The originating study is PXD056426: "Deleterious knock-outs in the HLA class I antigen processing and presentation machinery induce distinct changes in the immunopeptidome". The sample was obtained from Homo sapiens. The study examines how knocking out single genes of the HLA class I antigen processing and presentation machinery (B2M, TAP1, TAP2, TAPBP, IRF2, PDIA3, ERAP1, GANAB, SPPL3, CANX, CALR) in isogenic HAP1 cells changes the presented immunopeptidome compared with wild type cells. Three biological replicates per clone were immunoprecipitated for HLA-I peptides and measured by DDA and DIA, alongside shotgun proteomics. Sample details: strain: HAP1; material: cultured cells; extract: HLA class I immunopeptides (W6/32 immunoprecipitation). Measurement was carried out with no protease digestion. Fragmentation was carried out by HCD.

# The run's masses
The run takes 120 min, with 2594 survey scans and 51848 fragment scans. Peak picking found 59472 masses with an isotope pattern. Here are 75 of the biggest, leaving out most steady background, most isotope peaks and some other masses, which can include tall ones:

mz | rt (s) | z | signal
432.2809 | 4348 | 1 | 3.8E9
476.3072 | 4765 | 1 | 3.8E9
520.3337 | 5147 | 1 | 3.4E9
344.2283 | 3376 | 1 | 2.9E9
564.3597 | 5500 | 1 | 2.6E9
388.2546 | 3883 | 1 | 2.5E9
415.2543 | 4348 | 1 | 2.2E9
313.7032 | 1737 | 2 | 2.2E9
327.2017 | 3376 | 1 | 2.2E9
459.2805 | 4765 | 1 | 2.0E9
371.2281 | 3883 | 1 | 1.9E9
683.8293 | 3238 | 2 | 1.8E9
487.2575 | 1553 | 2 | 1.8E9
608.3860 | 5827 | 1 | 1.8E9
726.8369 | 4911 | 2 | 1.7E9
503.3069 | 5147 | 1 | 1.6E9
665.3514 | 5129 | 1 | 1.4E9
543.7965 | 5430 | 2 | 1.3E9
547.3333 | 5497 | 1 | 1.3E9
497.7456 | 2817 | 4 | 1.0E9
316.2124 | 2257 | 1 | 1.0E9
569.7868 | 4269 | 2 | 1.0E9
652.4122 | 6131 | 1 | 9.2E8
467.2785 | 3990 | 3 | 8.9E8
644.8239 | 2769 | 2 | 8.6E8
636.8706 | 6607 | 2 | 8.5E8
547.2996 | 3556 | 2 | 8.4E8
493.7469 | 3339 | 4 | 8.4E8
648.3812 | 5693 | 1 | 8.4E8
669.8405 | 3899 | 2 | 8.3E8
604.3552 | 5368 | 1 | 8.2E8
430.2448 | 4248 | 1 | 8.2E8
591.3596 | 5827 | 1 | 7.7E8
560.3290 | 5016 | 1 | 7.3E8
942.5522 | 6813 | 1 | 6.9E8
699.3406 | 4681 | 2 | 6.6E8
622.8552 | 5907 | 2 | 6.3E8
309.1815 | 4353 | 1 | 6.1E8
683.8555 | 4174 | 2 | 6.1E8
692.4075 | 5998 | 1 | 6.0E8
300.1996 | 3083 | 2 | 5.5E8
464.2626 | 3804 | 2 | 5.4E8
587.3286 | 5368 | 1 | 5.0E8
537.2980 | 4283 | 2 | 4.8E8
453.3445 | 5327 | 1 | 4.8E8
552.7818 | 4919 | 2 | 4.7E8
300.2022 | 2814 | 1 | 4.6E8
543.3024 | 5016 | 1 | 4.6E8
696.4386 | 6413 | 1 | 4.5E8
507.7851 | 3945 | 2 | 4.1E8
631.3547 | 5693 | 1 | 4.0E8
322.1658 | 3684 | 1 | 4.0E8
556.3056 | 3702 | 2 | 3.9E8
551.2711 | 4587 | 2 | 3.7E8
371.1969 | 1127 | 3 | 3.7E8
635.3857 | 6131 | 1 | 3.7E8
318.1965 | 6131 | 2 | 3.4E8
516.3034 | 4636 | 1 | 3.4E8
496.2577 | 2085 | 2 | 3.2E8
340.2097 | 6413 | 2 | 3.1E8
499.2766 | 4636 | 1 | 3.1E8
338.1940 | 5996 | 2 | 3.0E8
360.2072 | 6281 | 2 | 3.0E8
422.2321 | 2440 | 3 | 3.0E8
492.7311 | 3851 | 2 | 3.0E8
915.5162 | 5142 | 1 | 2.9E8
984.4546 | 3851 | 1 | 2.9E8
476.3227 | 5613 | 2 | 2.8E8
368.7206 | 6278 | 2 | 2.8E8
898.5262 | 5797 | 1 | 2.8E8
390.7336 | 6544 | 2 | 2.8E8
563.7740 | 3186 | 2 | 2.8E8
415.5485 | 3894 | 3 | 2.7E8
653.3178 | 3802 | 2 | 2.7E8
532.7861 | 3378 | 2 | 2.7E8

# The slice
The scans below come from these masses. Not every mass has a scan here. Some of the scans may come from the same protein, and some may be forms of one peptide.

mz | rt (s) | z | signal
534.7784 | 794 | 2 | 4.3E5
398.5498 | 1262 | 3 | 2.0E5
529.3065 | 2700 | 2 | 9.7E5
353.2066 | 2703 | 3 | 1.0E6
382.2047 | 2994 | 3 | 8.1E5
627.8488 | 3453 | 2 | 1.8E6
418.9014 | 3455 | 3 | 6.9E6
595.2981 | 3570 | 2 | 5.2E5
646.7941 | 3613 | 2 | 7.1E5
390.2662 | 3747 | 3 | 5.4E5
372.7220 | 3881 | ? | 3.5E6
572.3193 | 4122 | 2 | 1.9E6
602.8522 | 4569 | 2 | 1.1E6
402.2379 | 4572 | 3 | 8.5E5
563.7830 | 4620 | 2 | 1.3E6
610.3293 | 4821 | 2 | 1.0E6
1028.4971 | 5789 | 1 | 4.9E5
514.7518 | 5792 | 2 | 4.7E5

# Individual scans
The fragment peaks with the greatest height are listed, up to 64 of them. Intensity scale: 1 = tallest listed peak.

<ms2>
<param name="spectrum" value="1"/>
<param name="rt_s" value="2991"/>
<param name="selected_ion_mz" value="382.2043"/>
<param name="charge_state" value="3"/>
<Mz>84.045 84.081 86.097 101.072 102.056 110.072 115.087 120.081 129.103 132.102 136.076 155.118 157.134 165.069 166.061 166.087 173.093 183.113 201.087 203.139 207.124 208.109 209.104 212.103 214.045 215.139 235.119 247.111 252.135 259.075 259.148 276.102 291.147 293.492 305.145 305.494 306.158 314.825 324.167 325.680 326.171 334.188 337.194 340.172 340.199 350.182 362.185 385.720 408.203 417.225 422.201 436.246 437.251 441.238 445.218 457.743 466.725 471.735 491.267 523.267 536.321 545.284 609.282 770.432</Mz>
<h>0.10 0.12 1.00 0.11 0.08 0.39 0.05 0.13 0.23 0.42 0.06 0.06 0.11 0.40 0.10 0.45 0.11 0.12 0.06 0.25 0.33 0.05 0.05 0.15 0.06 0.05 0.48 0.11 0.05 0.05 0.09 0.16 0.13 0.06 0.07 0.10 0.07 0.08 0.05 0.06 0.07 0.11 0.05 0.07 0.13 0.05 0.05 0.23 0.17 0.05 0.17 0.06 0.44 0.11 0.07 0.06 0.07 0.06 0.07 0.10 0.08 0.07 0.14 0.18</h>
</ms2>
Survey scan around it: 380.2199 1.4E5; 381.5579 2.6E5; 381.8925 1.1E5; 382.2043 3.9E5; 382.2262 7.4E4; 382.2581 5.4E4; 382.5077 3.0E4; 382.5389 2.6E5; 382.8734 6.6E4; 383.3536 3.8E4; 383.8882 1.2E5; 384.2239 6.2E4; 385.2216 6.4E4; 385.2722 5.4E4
First choice: VM(ox)QPHVPHAI
Probability correct: 99%
From: Kinesin-like protein KIF23 (KIF23, Q02241)
Peak labels:
84.045	Q-NH3 immonium
86.097	L/I immonium
101.072	Q immonium
110.072	H immonium
132.102	y1
183.113	b2-CH4SO
203.139	y2
207.124	int. PH-CO
209.104	int. HA
235.119	int. PH
247.111	b2
276.102	int. M(ox)Q
305.145	b5^2
306.158	int. PHA
334.188	int. PHV
337.194	y6^2
340.199	y3
385.720	y7^2
437.251	y4
441.238	y8-NH3^2
471.735	b8^2
491.267	y9-CH4SO^2
523.267	y9^2
536.321	y5
545.284	b5-CH4SO
609.282	b5
770.432	y7

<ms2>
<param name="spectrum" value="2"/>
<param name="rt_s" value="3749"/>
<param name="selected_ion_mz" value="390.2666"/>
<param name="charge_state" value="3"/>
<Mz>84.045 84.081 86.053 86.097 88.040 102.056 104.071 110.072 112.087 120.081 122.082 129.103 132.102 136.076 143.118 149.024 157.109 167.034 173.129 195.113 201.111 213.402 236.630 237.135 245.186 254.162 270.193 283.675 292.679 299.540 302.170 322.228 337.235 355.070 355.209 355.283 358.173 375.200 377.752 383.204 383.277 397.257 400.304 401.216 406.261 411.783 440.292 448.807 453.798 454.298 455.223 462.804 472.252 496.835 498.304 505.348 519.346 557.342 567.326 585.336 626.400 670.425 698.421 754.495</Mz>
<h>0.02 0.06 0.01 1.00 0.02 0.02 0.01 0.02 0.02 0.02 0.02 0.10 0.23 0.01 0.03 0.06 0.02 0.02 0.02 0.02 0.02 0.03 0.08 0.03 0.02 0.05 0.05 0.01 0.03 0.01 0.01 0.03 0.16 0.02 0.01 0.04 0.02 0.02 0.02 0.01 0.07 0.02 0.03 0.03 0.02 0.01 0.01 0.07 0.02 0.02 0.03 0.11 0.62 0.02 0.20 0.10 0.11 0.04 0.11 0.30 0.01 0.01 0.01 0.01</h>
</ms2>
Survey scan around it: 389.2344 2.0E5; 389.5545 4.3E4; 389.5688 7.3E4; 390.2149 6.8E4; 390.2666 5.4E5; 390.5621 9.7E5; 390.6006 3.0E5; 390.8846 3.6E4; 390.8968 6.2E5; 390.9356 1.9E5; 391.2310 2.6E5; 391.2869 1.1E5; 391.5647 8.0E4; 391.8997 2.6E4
First choice: RLLKDKGLLL
Probability correct: 99%
From: NAD-dependent protein deacetylase sirtuin-2 (SIRT2, Q8IXJ6)
Peak labels:
84.081	K-NH3 immonium
86.097	L/I immonium
88.040	D immonium
112.087	R-NH3 immonium
132.102	y1
245.186	y2
270.193	b2
355.283	a3
377.752	b6^2
383.277	b3
397.257	b7-H2O^2
406.261	b7^2
453.798	b8-H2O^2
454.298	b8-H2O^2 M+1
462.804	b8^2
519.346	b9^2
626.400	b5
754.495	b6

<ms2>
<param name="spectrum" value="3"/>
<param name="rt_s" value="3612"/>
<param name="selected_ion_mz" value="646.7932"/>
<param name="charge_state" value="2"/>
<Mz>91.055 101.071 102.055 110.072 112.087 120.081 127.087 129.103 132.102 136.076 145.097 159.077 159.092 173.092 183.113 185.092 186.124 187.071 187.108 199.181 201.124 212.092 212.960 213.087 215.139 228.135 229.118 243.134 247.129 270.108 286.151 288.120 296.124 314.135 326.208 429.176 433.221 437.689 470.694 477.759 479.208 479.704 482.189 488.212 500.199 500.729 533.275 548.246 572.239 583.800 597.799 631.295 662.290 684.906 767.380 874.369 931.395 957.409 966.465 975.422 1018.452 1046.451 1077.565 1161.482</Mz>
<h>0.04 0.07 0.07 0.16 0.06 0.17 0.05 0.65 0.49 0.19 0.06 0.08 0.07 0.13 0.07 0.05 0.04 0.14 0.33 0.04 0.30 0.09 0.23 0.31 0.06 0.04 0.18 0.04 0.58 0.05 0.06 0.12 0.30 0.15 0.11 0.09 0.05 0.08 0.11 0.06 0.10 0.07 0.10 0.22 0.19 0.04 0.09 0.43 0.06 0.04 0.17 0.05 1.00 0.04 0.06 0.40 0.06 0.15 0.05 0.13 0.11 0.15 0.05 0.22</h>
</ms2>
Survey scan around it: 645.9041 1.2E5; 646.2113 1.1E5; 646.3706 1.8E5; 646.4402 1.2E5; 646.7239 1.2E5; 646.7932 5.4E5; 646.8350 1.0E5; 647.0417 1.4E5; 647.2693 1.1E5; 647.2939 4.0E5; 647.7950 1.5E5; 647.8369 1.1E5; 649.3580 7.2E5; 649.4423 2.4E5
First choice: REFDNPDTADL
Probability correct: 99%
From: RCC1 and BTB domain-containing protein 2 (RCBTB2, O95199)
Peak labels:
102.055	E immonium
112.087	R-NH3 immonium
120.081	F immonium
132.102	y1
145.097	int. TA-CO
159.077	int. AD-CO
173.092	int. TA
185.092	int. PD-CO
187.071	int. AD
213.087	int. PD
229.118	y2-H2O
247.129	y2
270.108	int. DTA-H2O
286.151	b2
288.120	int. DTA
296.124	int. PDT-H2O
314.135	int. PDT
429.176	b7-NH3^2
433.221	b3
437.689	b7^2
479.208	b8-H2O^2
479.704	b8-NH3^2
488.212	b8^2
500.199	int. PDTAD
548.246	b4
572.239	b10-H2O^2
631.295	y6
662.290	b5
874.369	b7
957.409	b8-H2O
975.422	b8
1046.451	b9
1161.482	b10

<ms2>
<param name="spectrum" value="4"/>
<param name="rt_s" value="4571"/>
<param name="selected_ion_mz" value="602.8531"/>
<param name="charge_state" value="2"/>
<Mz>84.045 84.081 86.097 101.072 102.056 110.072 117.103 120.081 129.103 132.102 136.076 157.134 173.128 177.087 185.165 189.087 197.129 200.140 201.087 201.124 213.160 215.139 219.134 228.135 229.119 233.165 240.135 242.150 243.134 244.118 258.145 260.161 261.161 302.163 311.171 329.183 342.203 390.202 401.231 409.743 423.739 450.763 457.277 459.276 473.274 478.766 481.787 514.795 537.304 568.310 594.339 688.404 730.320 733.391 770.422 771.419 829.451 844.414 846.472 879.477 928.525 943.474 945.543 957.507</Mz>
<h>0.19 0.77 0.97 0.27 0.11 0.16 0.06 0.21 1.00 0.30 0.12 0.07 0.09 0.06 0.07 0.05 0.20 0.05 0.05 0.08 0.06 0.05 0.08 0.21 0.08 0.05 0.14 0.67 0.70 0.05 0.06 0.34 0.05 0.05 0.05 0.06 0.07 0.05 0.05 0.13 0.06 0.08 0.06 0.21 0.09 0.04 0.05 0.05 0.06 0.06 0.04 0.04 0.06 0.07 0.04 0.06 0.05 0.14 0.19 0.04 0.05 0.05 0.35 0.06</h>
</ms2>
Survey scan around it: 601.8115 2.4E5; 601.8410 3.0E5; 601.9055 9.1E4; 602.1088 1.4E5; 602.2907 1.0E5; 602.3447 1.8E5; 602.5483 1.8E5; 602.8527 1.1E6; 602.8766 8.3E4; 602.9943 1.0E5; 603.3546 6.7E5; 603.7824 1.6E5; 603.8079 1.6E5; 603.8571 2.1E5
First choice: KEAKEFLVQL
Probability correct: 99%
From: Tripartite motif-containing protein 67 (TRIM67, Q6ZTA4) (or a close relative)
Peak labels:
84.045	E-H2O immonium
84.081	K-NH3 immonium
86.097	L/I immonium
101.072	Q immonium
102.056	E immonium
120.081	F immonium
132.102	y1
185.165	int. LV-CO
200.140	int. AK
201.087	int. EA
213.160	int. LV
228.135	int. VQ
233.165	int. FL-CO
240.135	b2-H2O
242.150	y2-H2O
243.134	y2-NH3
258.145	b2
260.161	y2
261.161	int. FL
311.171	b3-H2O
329.183	b3
342.203	y3-NH3
390.202	int. EFL
423.739	b7^2
457.277	b4
473.274	b8^2
537.304	b9^2
568.310	b5-H2O
594.339	precursor-NH3^2
733.391	b6
829.451	b7-NH3
846.472	b7
945.543	b8

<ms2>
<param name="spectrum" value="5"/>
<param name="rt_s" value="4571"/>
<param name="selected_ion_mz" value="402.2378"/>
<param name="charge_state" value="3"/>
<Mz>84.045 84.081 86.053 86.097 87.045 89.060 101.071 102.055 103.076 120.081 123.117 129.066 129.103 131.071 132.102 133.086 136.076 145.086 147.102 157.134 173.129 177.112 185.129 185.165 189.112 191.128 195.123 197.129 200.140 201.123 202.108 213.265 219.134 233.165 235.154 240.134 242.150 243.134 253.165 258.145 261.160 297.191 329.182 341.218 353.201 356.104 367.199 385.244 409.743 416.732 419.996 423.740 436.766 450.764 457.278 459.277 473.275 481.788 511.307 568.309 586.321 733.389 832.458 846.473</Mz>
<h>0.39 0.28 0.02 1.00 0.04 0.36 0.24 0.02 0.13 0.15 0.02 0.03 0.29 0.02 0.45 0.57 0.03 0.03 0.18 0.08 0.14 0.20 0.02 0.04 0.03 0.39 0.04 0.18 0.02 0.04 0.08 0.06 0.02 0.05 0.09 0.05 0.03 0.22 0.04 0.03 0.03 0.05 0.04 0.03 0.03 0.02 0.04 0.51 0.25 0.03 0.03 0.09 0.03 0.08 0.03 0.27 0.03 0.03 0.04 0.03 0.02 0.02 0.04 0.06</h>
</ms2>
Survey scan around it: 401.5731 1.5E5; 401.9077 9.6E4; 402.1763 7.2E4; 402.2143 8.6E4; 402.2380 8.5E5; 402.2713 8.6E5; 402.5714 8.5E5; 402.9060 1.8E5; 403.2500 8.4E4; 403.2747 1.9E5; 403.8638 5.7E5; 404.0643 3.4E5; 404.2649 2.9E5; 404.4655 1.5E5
The same neutral mass as scan 4, at another charge and at about the same time. Recurring here: that scan's b2, b3, b4, b6, b7, b7^2, b8^2 and y1.
First choice: KEAKEFLVQL
Probability correct: 99%
From: Tripartite motif-containing protein 67 (TRIM67, Q6ZTA4) (or a close relative)
Peak labels:
84.045	E-H2O immonium
84.081	K-NH3 immonium
86.097	L/I immonium
101.071	Q immonium
102.055	E immonium
120.081	F immonium
132.102	y1
240.134	b2-H2O
242.150	y2-H2O
243.134	y2-NH3
258.145	b2
329.182	b3
341.218	y3-H2O
367.199	b6^2
423.740	b7^2
457.278	b4
473.275	b8^2
568.309	b5-H2O
586.321	b5
733.389	b6
846.473	b7

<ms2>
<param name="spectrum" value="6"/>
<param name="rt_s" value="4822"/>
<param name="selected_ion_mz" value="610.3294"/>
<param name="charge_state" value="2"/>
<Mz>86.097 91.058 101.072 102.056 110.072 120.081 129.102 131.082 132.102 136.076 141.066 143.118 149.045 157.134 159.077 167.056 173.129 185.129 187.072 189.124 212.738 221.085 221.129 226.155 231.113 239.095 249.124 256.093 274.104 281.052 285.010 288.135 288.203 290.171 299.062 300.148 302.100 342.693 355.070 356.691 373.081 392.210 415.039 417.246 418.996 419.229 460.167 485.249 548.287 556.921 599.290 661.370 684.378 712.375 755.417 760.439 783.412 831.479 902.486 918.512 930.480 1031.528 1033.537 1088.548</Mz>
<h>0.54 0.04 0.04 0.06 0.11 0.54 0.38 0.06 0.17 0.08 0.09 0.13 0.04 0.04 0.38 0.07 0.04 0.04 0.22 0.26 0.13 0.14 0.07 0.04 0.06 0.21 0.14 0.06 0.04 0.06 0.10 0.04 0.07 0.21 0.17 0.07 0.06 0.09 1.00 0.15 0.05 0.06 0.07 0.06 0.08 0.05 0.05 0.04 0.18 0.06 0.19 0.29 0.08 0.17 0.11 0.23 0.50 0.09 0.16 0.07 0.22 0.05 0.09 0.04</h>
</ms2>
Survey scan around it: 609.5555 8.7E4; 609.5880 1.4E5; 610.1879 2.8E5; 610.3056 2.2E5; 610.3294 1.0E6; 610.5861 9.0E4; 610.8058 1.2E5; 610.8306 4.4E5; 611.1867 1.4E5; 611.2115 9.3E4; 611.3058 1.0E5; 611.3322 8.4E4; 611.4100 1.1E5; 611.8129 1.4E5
First choice: REAQNLAFTGL
Probability correct: 99%
From: ATR-interacting protein (ATRIP, Q8WXE1)
Peak labels:
86.097	L/I immonium
101.072	Q immonium
102.056	E immonium
120.081	F immonium
132.102	y1
189.124	y2
290.171	y3
300.148	b5^2
356.691	b6^2
392.210	b7^2
419.229	y4-H2O
485.249	b4
599.290	b5
684.378	a6
712.375	b6
755.417	a7
783.412	b7
902.486	a8
930.480	b8
1031.528	b9
1088.548	b10
Further peaks fit a co-eluting peptide: GEDSAVLMERL/2 at m/z 610.30, with b2 187.072, y2 288.203, b3 302.100, y3 417.246, b5 460.167, y4 548.287, y5 661.370, y6 760.439, y7 831.479, y8 918.512, y9 1033.537

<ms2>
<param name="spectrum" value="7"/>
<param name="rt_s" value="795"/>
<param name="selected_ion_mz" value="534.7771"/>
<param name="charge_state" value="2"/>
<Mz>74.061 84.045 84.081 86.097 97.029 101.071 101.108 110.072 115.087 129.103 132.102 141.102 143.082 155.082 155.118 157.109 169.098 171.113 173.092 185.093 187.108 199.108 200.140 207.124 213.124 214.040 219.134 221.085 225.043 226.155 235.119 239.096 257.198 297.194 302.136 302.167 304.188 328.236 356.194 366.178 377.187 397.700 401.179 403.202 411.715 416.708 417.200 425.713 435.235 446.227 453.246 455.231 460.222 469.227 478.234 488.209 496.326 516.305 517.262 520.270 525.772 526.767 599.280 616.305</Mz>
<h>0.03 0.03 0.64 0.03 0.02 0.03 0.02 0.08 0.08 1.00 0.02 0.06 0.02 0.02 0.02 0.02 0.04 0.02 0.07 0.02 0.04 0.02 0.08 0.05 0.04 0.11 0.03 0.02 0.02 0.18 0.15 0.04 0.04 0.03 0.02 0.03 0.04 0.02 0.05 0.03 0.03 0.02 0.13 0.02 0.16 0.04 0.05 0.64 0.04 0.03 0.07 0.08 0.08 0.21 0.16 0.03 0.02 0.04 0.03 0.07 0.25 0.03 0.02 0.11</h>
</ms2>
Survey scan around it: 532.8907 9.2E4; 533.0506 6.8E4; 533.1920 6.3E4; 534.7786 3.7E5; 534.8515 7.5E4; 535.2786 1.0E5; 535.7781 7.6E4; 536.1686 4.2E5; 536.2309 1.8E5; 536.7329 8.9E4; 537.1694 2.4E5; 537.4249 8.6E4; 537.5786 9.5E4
First choice: REDSKPHSL
Probability correct: 99%
From: ATR-interacting protein (ATRIP, Q8WXE1)
Peak labels:
84.045	E-H2O immonium
84.081	K-NH3 immonium
86.097	L/I immonium
101.108	K immonium
110.072	H immonium
132.102	y1
219.134	y2
356.194	y3
401.179	b3
416.708	b7-H2O^2
417.200	b7-NH3^2
425.713	b7^2
435.235	y4-H2O
453.246	y4
460.222	b8-H2O^2
469.227	b8^2
488.209	b4
525.772	precursor-H2O^2
599.280	b5-NH3
616.305	b5

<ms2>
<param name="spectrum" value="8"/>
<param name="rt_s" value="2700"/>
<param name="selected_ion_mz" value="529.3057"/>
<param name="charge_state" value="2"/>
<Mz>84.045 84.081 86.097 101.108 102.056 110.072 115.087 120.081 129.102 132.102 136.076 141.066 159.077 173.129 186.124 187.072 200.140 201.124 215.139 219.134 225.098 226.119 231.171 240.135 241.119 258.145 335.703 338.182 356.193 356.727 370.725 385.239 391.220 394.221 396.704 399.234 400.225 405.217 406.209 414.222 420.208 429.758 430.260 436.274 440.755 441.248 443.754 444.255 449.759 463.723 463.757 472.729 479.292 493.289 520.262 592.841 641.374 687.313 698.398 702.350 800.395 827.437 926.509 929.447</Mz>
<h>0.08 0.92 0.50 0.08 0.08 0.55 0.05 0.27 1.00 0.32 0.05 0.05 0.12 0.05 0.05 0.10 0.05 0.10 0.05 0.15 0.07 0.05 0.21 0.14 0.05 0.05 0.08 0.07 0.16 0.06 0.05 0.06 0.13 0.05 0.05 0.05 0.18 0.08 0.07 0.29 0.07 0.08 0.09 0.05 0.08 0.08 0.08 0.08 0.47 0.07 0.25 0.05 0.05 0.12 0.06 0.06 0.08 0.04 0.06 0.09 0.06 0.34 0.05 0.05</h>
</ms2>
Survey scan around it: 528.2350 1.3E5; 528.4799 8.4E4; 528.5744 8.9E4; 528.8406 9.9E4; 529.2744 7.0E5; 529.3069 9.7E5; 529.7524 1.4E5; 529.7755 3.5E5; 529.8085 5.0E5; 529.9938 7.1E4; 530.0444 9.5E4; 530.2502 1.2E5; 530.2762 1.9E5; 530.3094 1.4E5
First choice: GEKRNLEVL
Probability correct: 95%
From: Integrator complex subunit 1 (INTS1, Q8N201)
Peak labels:
84.045	E-H2O immonium
84.081	K-NH3 immonium
86.097	L/I immonium
101.108	K immonium
102.056	E immonium
132.102	y1
159.077	a2
187.072	b2
231.171	y2
405.217	b7-H2O^2
414.222	b7^2
436.274	y7^2
463.757	b8^2
698.398	b6
827.437	b7
926.509	b8
Further peaks fit a co-eluting peptide: KEIEAMHSL/2 at m/z 529.27, with y2 219.134, b2 258.145, y3 356.193, y6 687.313, b6 702.350, y7 800.395, y8 929.447

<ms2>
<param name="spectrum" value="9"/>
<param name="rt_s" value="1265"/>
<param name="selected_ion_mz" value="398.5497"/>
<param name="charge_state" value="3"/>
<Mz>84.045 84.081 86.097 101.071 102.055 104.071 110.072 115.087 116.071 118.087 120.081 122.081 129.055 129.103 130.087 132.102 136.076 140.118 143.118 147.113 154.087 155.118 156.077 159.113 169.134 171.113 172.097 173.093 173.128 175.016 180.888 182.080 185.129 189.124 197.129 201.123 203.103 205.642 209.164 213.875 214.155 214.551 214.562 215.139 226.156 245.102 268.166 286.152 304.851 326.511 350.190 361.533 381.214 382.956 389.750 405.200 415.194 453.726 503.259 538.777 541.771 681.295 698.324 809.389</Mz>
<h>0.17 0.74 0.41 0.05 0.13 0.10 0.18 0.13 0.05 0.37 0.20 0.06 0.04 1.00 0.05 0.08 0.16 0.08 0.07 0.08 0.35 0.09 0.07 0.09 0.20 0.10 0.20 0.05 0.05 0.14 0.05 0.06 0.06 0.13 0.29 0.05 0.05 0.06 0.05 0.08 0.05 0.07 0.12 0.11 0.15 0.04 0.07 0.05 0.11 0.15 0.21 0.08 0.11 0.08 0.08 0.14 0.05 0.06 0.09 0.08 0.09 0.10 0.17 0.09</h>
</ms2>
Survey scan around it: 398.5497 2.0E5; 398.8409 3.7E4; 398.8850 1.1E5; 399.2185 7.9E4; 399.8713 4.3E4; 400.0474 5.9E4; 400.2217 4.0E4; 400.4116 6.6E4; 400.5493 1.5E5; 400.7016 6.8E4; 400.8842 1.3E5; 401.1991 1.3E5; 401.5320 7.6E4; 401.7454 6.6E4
First choice: REEEHKPVAV
Probability correct: 99%
From: Ubinuclein-1 (UBN1, Q9NPG3)
Peak labels:
84.045	E-H2O immonium
84.081	K-NH3 immonium
102.055	E immonium
110.072	H immonium
118.087	y1
171.113	y2-H2O
189.124	y2
286.152	b2
405.200	b6^2
415.194	b3
453.726	b7^2
503.259	b8^2
538.777	b9^2
681.295	b5
809.389	b6

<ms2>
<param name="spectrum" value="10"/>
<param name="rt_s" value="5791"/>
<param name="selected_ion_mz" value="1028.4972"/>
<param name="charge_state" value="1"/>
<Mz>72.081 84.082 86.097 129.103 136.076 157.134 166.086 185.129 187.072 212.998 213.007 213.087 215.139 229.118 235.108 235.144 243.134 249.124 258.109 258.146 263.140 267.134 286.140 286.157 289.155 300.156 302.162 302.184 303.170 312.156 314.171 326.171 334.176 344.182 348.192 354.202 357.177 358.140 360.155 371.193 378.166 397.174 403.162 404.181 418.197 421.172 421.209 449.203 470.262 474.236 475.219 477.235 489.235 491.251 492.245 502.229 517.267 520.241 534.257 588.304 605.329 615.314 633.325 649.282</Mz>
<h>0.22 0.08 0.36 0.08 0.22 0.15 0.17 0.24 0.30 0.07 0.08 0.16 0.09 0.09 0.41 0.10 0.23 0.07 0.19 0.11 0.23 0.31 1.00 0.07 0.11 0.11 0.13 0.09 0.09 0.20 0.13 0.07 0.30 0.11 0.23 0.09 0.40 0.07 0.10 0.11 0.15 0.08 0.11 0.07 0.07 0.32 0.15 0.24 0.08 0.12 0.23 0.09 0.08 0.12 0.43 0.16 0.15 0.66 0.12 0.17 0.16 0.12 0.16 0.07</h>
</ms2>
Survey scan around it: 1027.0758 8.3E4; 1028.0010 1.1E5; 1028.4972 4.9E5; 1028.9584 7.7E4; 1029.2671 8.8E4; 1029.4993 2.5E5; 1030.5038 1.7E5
First choice: GEVYAIETF
Probability correct: 99%
From: Methionine aminopeptidase 2 (METAP2, P50579)
Peak labels:
72.081	V immonium
86.097	L/I immonium
136.076	Y immonium
166.086	y1
187.072	b2
249.124	y2-H2O
258.146	a3
267.134	y2
286.140	b3
314.171	int. AIE
326.171	int. IET-H2O
334.176	int. VYA
344.182	int. IET
348.192	int. YAI
378.166	y3-H2O
421.209	a4
449.203	b4
477.235	int. YAIE
491.251	y4-H2O
492.245	a5
502.229	b5-H2O
520.241	b5
605.329	a6
615.314	b6-H2O
633.325	b6

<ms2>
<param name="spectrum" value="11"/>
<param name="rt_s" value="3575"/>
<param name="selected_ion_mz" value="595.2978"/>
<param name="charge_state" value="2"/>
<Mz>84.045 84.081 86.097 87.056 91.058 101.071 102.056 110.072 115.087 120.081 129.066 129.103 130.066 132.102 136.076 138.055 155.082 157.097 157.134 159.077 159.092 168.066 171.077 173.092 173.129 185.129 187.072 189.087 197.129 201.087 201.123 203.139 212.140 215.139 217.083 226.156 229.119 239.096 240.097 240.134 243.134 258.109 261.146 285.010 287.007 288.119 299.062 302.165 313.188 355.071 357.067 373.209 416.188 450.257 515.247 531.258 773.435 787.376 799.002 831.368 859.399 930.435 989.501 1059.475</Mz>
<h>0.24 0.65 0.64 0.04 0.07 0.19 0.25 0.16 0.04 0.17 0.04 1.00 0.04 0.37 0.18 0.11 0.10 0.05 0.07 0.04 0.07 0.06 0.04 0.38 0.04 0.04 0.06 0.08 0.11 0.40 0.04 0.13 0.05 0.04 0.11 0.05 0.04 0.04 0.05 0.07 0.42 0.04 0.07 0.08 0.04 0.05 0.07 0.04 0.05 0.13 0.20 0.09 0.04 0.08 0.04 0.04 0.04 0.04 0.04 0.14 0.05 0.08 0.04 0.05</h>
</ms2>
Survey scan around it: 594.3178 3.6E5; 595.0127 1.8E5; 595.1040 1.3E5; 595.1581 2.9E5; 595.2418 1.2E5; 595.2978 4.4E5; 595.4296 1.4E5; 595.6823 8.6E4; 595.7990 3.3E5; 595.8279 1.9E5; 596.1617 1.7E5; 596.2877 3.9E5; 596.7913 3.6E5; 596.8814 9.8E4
First choice: AESEKWQQAL
Probability correct: 99%
From: 26S proteasome non-ATPase regulatory subunit 12 (PSMD12, O00232)
Peak labels:
84.045	E-H2O immonium
84.081	K-NH3 immonium
86.097	L/I immonium
101.071	Q immonium
102.056	E immonium
132.102	y1
159.092	W immonium
173.092	a2
185.129	y2-H2O
201.087	b2
203.139	y2
288.119	b3
313.188	y3-H2O
531.258	int. SEKW
773.435	y6
859.399	b7
989.501	y8

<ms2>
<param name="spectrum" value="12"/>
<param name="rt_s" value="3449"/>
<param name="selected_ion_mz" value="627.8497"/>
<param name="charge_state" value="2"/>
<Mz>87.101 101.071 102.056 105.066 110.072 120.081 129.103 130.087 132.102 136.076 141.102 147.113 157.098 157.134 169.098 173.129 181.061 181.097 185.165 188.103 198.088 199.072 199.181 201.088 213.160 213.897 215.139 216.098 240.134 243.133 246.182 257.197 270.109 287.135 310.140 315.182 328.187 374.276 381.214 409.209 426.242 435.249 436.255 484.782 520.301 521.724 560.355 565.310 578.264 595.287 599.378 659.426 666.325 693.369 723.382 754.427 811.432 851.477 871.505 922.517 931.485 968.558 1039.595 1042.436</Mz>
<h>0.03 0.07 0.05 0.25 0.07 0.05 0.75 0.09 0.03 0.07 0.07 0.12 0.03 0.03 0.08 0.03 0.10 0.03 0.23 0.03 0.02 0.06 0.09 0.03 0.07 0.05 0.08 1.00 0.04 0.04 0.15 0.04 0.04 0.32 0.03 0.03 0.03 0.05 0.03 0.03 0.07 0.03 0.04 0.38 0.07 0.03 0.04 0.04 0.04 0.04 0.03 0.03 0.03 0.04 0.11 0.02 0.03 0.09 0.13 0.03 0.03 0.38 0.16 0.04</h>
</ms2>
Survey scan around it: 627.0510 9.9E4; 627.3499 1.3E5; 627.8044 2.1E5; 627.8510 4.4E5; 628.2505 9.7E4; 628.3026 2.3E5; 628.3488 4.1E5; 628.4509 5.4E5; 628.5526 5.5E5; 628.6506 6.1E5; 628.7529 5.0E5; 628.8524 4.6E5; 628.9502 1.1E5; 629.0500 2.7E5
First choice: SQAPPDVWKKV
Probability correct: 99%
From: BLOC-2 complex member HPS6 (HPS6, Q86YV9)
Peak labels:
101.071	Q immonium
141.102	int. AP-CO
169.098	int. AP
188.103	a2
198.088	b2-H2O
199.072	b2-NH3
216.098	b2
246.182	y2
257.197	int. KK
270.109	b3-NH3
287.135	b3
310.140	int. PPD
315.182	int. WK
374.276	y3
409.209	int. PPDV
436.255	y7^2
484.782	y8^2
520.301	y9^2
560.355	y4
595.287	int. PPDVW
659.426	y5
723.382	int. PPDVWK
754.427	int. PDVWKK
871.505	y7
968.558	y8
1039.595	y9

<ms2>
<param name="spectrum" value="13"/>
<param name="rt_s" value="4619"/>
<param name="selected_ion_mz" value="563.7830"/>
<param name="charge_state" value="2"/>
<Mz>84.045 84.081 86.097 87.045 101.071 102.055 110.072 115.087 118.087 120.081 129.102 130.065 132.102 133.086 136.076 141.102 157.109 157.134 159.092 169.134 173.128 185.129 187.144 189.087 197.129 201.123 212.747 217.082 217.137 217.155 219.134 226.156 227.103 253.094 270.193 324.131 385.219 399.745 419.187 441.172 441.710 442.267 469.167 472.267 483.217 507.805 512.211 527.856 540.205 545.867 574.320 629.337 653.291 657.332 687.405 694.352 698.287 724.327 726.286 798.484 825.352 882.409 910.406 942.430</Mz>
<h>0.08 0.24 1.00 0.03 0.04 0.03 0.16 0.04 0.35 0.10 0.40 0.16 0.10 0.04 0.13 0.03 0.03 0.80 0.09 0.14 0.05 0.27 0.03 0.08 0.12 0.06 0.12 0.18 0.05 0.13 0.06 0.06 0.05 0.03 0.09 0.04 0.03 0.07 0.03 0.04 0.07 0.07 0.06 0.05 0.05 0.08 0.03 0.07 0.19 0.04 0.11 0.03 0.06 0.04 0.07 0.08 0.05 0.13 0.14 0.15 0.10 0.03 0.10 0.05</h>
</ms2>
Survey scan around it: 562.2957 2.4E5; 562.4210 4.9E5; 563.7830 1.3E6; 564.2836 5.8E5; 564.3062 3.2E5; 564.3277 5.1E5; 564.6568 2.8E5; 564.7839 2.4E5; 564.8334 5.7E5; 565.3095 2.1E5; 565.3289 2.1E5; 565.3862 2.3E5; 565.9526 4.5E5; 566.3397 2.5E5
First choice: ALSEDHAWVV
Probability correct: 99%
From: Menin (MEN1, O00255)
Peak labels:
84.045	E-H2O immonium
86.097	L/I immonium
102.055	E immonium
110.072	H immonium
118.087	y1
157.134	a2
159.092	W immonium
173.128	int. LS-CO
185.129	b2
189.087	int. SE-CO
201.123	int. LS
217.082	int. SE
217.155	y2
253.094	int. DH
324.131	int. DHA
469.167	int. SEDH
653.291	b6
724.327	b7
882.409	a8
910.406	b8
942.430	y8

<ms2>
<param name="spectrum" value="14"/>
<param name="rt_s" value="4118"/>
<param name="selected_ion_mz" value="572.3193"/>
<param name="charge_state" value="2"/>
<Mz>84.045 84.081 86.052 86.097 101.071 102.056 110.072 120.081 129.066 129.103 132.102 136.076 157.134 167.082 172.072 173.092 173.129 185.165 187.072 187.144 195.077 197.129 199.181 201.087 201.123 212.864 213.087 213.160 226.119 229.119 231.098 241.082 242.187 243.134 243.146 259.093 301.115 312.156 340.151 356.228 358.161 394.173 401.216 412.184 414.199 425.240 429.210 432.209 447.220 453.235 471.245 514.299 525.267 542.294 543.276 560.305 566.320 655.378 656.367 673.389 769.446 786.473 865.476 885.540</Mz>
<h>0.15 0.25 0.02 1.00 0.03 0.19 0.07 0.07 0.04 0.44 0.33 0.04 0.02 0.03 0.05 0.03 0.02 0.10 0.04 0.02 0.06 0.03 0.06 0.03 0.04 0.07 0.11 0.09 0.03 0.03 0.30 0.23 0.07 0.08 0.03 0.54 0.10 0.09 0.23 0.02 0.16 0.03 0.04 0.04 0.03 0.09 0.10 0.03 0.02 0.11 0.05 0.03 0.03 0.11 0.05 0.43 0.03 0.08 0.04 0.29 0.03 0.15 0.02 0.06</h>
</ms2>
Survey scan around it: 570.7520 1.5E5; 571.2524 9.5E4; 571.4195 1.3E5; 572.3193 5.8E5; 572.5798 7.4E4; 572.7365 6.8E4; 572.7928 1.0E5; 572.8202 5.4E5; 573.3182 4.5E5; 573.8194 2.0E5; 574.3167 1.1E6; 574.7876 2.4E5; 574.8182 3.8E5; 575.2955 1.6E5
First choice: EEVLIKNGEI
Probability correct: 99%
From: ATR-interacting protein (ATRIP, Q8WXE1)
Peak labels:
84.045	E-H2O immonium
84.081	K-NH3 immonium
86.097	L/I immonium
102.056	a1
132.102	y1
172.072	int. NG
185.165	int. VL-CO
187.072	int. GE
201.123	int. EV-CO
213.160	int. VL
229.119	int. EV
231.098	a2
241.082	b2-H2O
242.187	int. IK
243.134	y2-H2O
243.146	int. KN
259.093	b2
301.115	int. NGE
340.151	b3-H2O
356.228	int. IKN
358.161	b3
414.199	y4-H2O
429.210	int. KNGE
432.209	y4
453.235	b4-H2O
471.245	b4
542.294	y5-H2O
543.276	y5-NH3
560.305	y5
566.320	b5-H2O
655.378	y6-H2O
656.367	y6-NH3
673.389	y6
769.446	y7-NH3
786.473	y7
865.476	b8-H2O
885.540	y8

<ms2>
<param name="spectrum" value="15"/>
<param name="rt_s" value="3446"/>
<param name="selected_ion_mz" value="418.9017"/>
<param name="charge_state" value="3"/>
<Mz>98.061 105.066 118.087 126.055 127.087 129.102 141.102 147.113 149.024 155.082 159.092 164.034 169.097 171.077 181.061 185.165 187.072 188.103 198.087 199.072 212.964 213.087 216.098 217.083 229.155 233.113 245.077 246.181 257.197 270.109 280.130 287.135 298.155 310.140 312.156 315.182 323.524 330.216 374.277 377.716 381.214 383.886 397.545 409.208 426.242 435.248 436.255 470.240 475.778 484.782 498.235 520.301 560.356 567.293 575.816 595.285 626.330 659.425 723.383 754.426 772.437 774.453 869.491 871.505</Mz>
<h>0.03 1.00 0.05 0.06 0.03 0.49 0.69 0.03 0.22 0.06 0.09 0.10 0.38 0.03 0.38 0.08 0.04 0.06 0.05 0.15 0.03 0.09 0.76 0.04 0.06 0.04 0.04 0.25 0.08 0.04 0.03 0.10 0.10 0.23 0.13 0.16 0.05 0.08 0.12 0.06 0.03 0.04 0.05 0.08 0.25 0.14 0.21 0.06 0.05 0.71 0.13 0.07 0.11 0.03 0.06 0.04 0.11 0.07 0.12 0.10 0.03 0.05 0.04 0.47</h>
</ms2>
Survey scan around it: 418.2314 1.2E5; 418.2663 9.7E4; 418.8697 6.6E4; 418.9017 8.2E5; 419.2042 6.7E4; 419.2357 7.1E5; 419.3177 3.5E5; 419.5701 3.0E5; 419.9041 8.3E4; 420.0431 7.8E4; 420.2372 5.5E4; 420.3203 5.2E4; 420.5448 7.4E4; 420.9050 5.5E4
The same neutral mass as scan 12, at another charge and at about the same time. The peaks in common include that scan's y2, y3, y4, y5, y7, y7^2, y8^2 and y9^2.
First choice: SQAPPDVWKKV
Probability correct: 99%
From: BLOC-2 complex member HPS6 (HPS6, Q86YV9)
Peak labels:
118.087	y1
159.092	W immonium
188.103	a2
198.087	b2-H2O
199.072	b2-NH3
216.098	b2
229.155	y2-NH3
246.181	y2
270.109	b3-NH3
287.135	b3
310.140	int. PPD
312.156	int. PDV
323.524	y8^3
330.216	y5^2
374.277	y3
409.208	int. PPDV
436.255	y7^2
475.778	y8-H2O^2
484.782	y8^2
498.235	int. PDVW
520.301	y9^2
560.356	y4
575.816	y10-NH3^2
595.285	int. PPDVW
626.330	int. PDVWK
659.425	y5
723.383	int. PPDVWK
754.426	int. PDVWKK
774.453	y6
871.505	y7

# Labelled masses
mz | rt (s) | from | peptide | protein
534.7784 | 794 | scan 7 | REDSKPHSL | ATRIP
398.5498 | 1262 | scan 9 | REEEHKPVAV | UBN1
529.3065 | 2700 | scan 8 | GEKRNLEVL | INTS1
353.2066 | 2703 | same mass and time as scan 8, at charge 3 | GEKRNLEVL | INTS1
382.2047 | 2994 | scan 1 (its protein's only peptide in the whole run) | VM(ox)QPHVPHAI | KIF23 (rests on one peptide)
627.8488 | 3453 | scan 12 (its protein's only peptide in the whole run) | SQAPPDVWKKV | HPS6 (rests on one peptide)
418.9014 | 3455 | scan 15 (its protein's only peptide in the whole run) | SQAPPDVWKKV | HPS6 (rests on one peptide)
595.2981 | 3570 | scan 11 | AESEKWQQAL | PSMD12
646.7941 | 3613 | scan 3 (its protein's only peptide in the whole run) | REFDNPDTADL | RCBTB2 (rests on one peptide)
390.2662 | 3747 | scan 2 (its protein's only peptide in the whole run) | RLLKDKGLLL | SIRT2 (rests on one peptide)
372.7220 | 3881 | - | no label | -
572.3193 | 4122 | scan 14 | EEVLIKNGEI | ATRIP
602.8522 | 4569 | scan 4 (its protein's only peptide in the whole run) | KEAKEFLVQL | TRIM67 (or a close relative) (rests on one peptide)
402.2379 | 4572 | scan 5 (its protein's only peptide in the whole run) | KEAKEFLVQL | TRIM67 (or a close relative) (rests on one peptide)
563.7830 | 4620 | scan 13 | ALSEDHAWVV | MEN1
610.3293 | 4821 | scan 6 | REAQNLAFTGL | ATRIP
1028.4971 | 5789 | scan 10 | GEVYAIETF | METAP2
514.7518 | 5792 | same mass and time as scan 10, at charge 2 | GEVYAIETF | METAP2

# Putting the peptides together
- Scans 6, 7 and 14: 3 peptides of ATR-interacting protein (ATRIP, Q8WXE1). These scans cover residues 133-142, 275-283 and 376-386 of its 791 residues.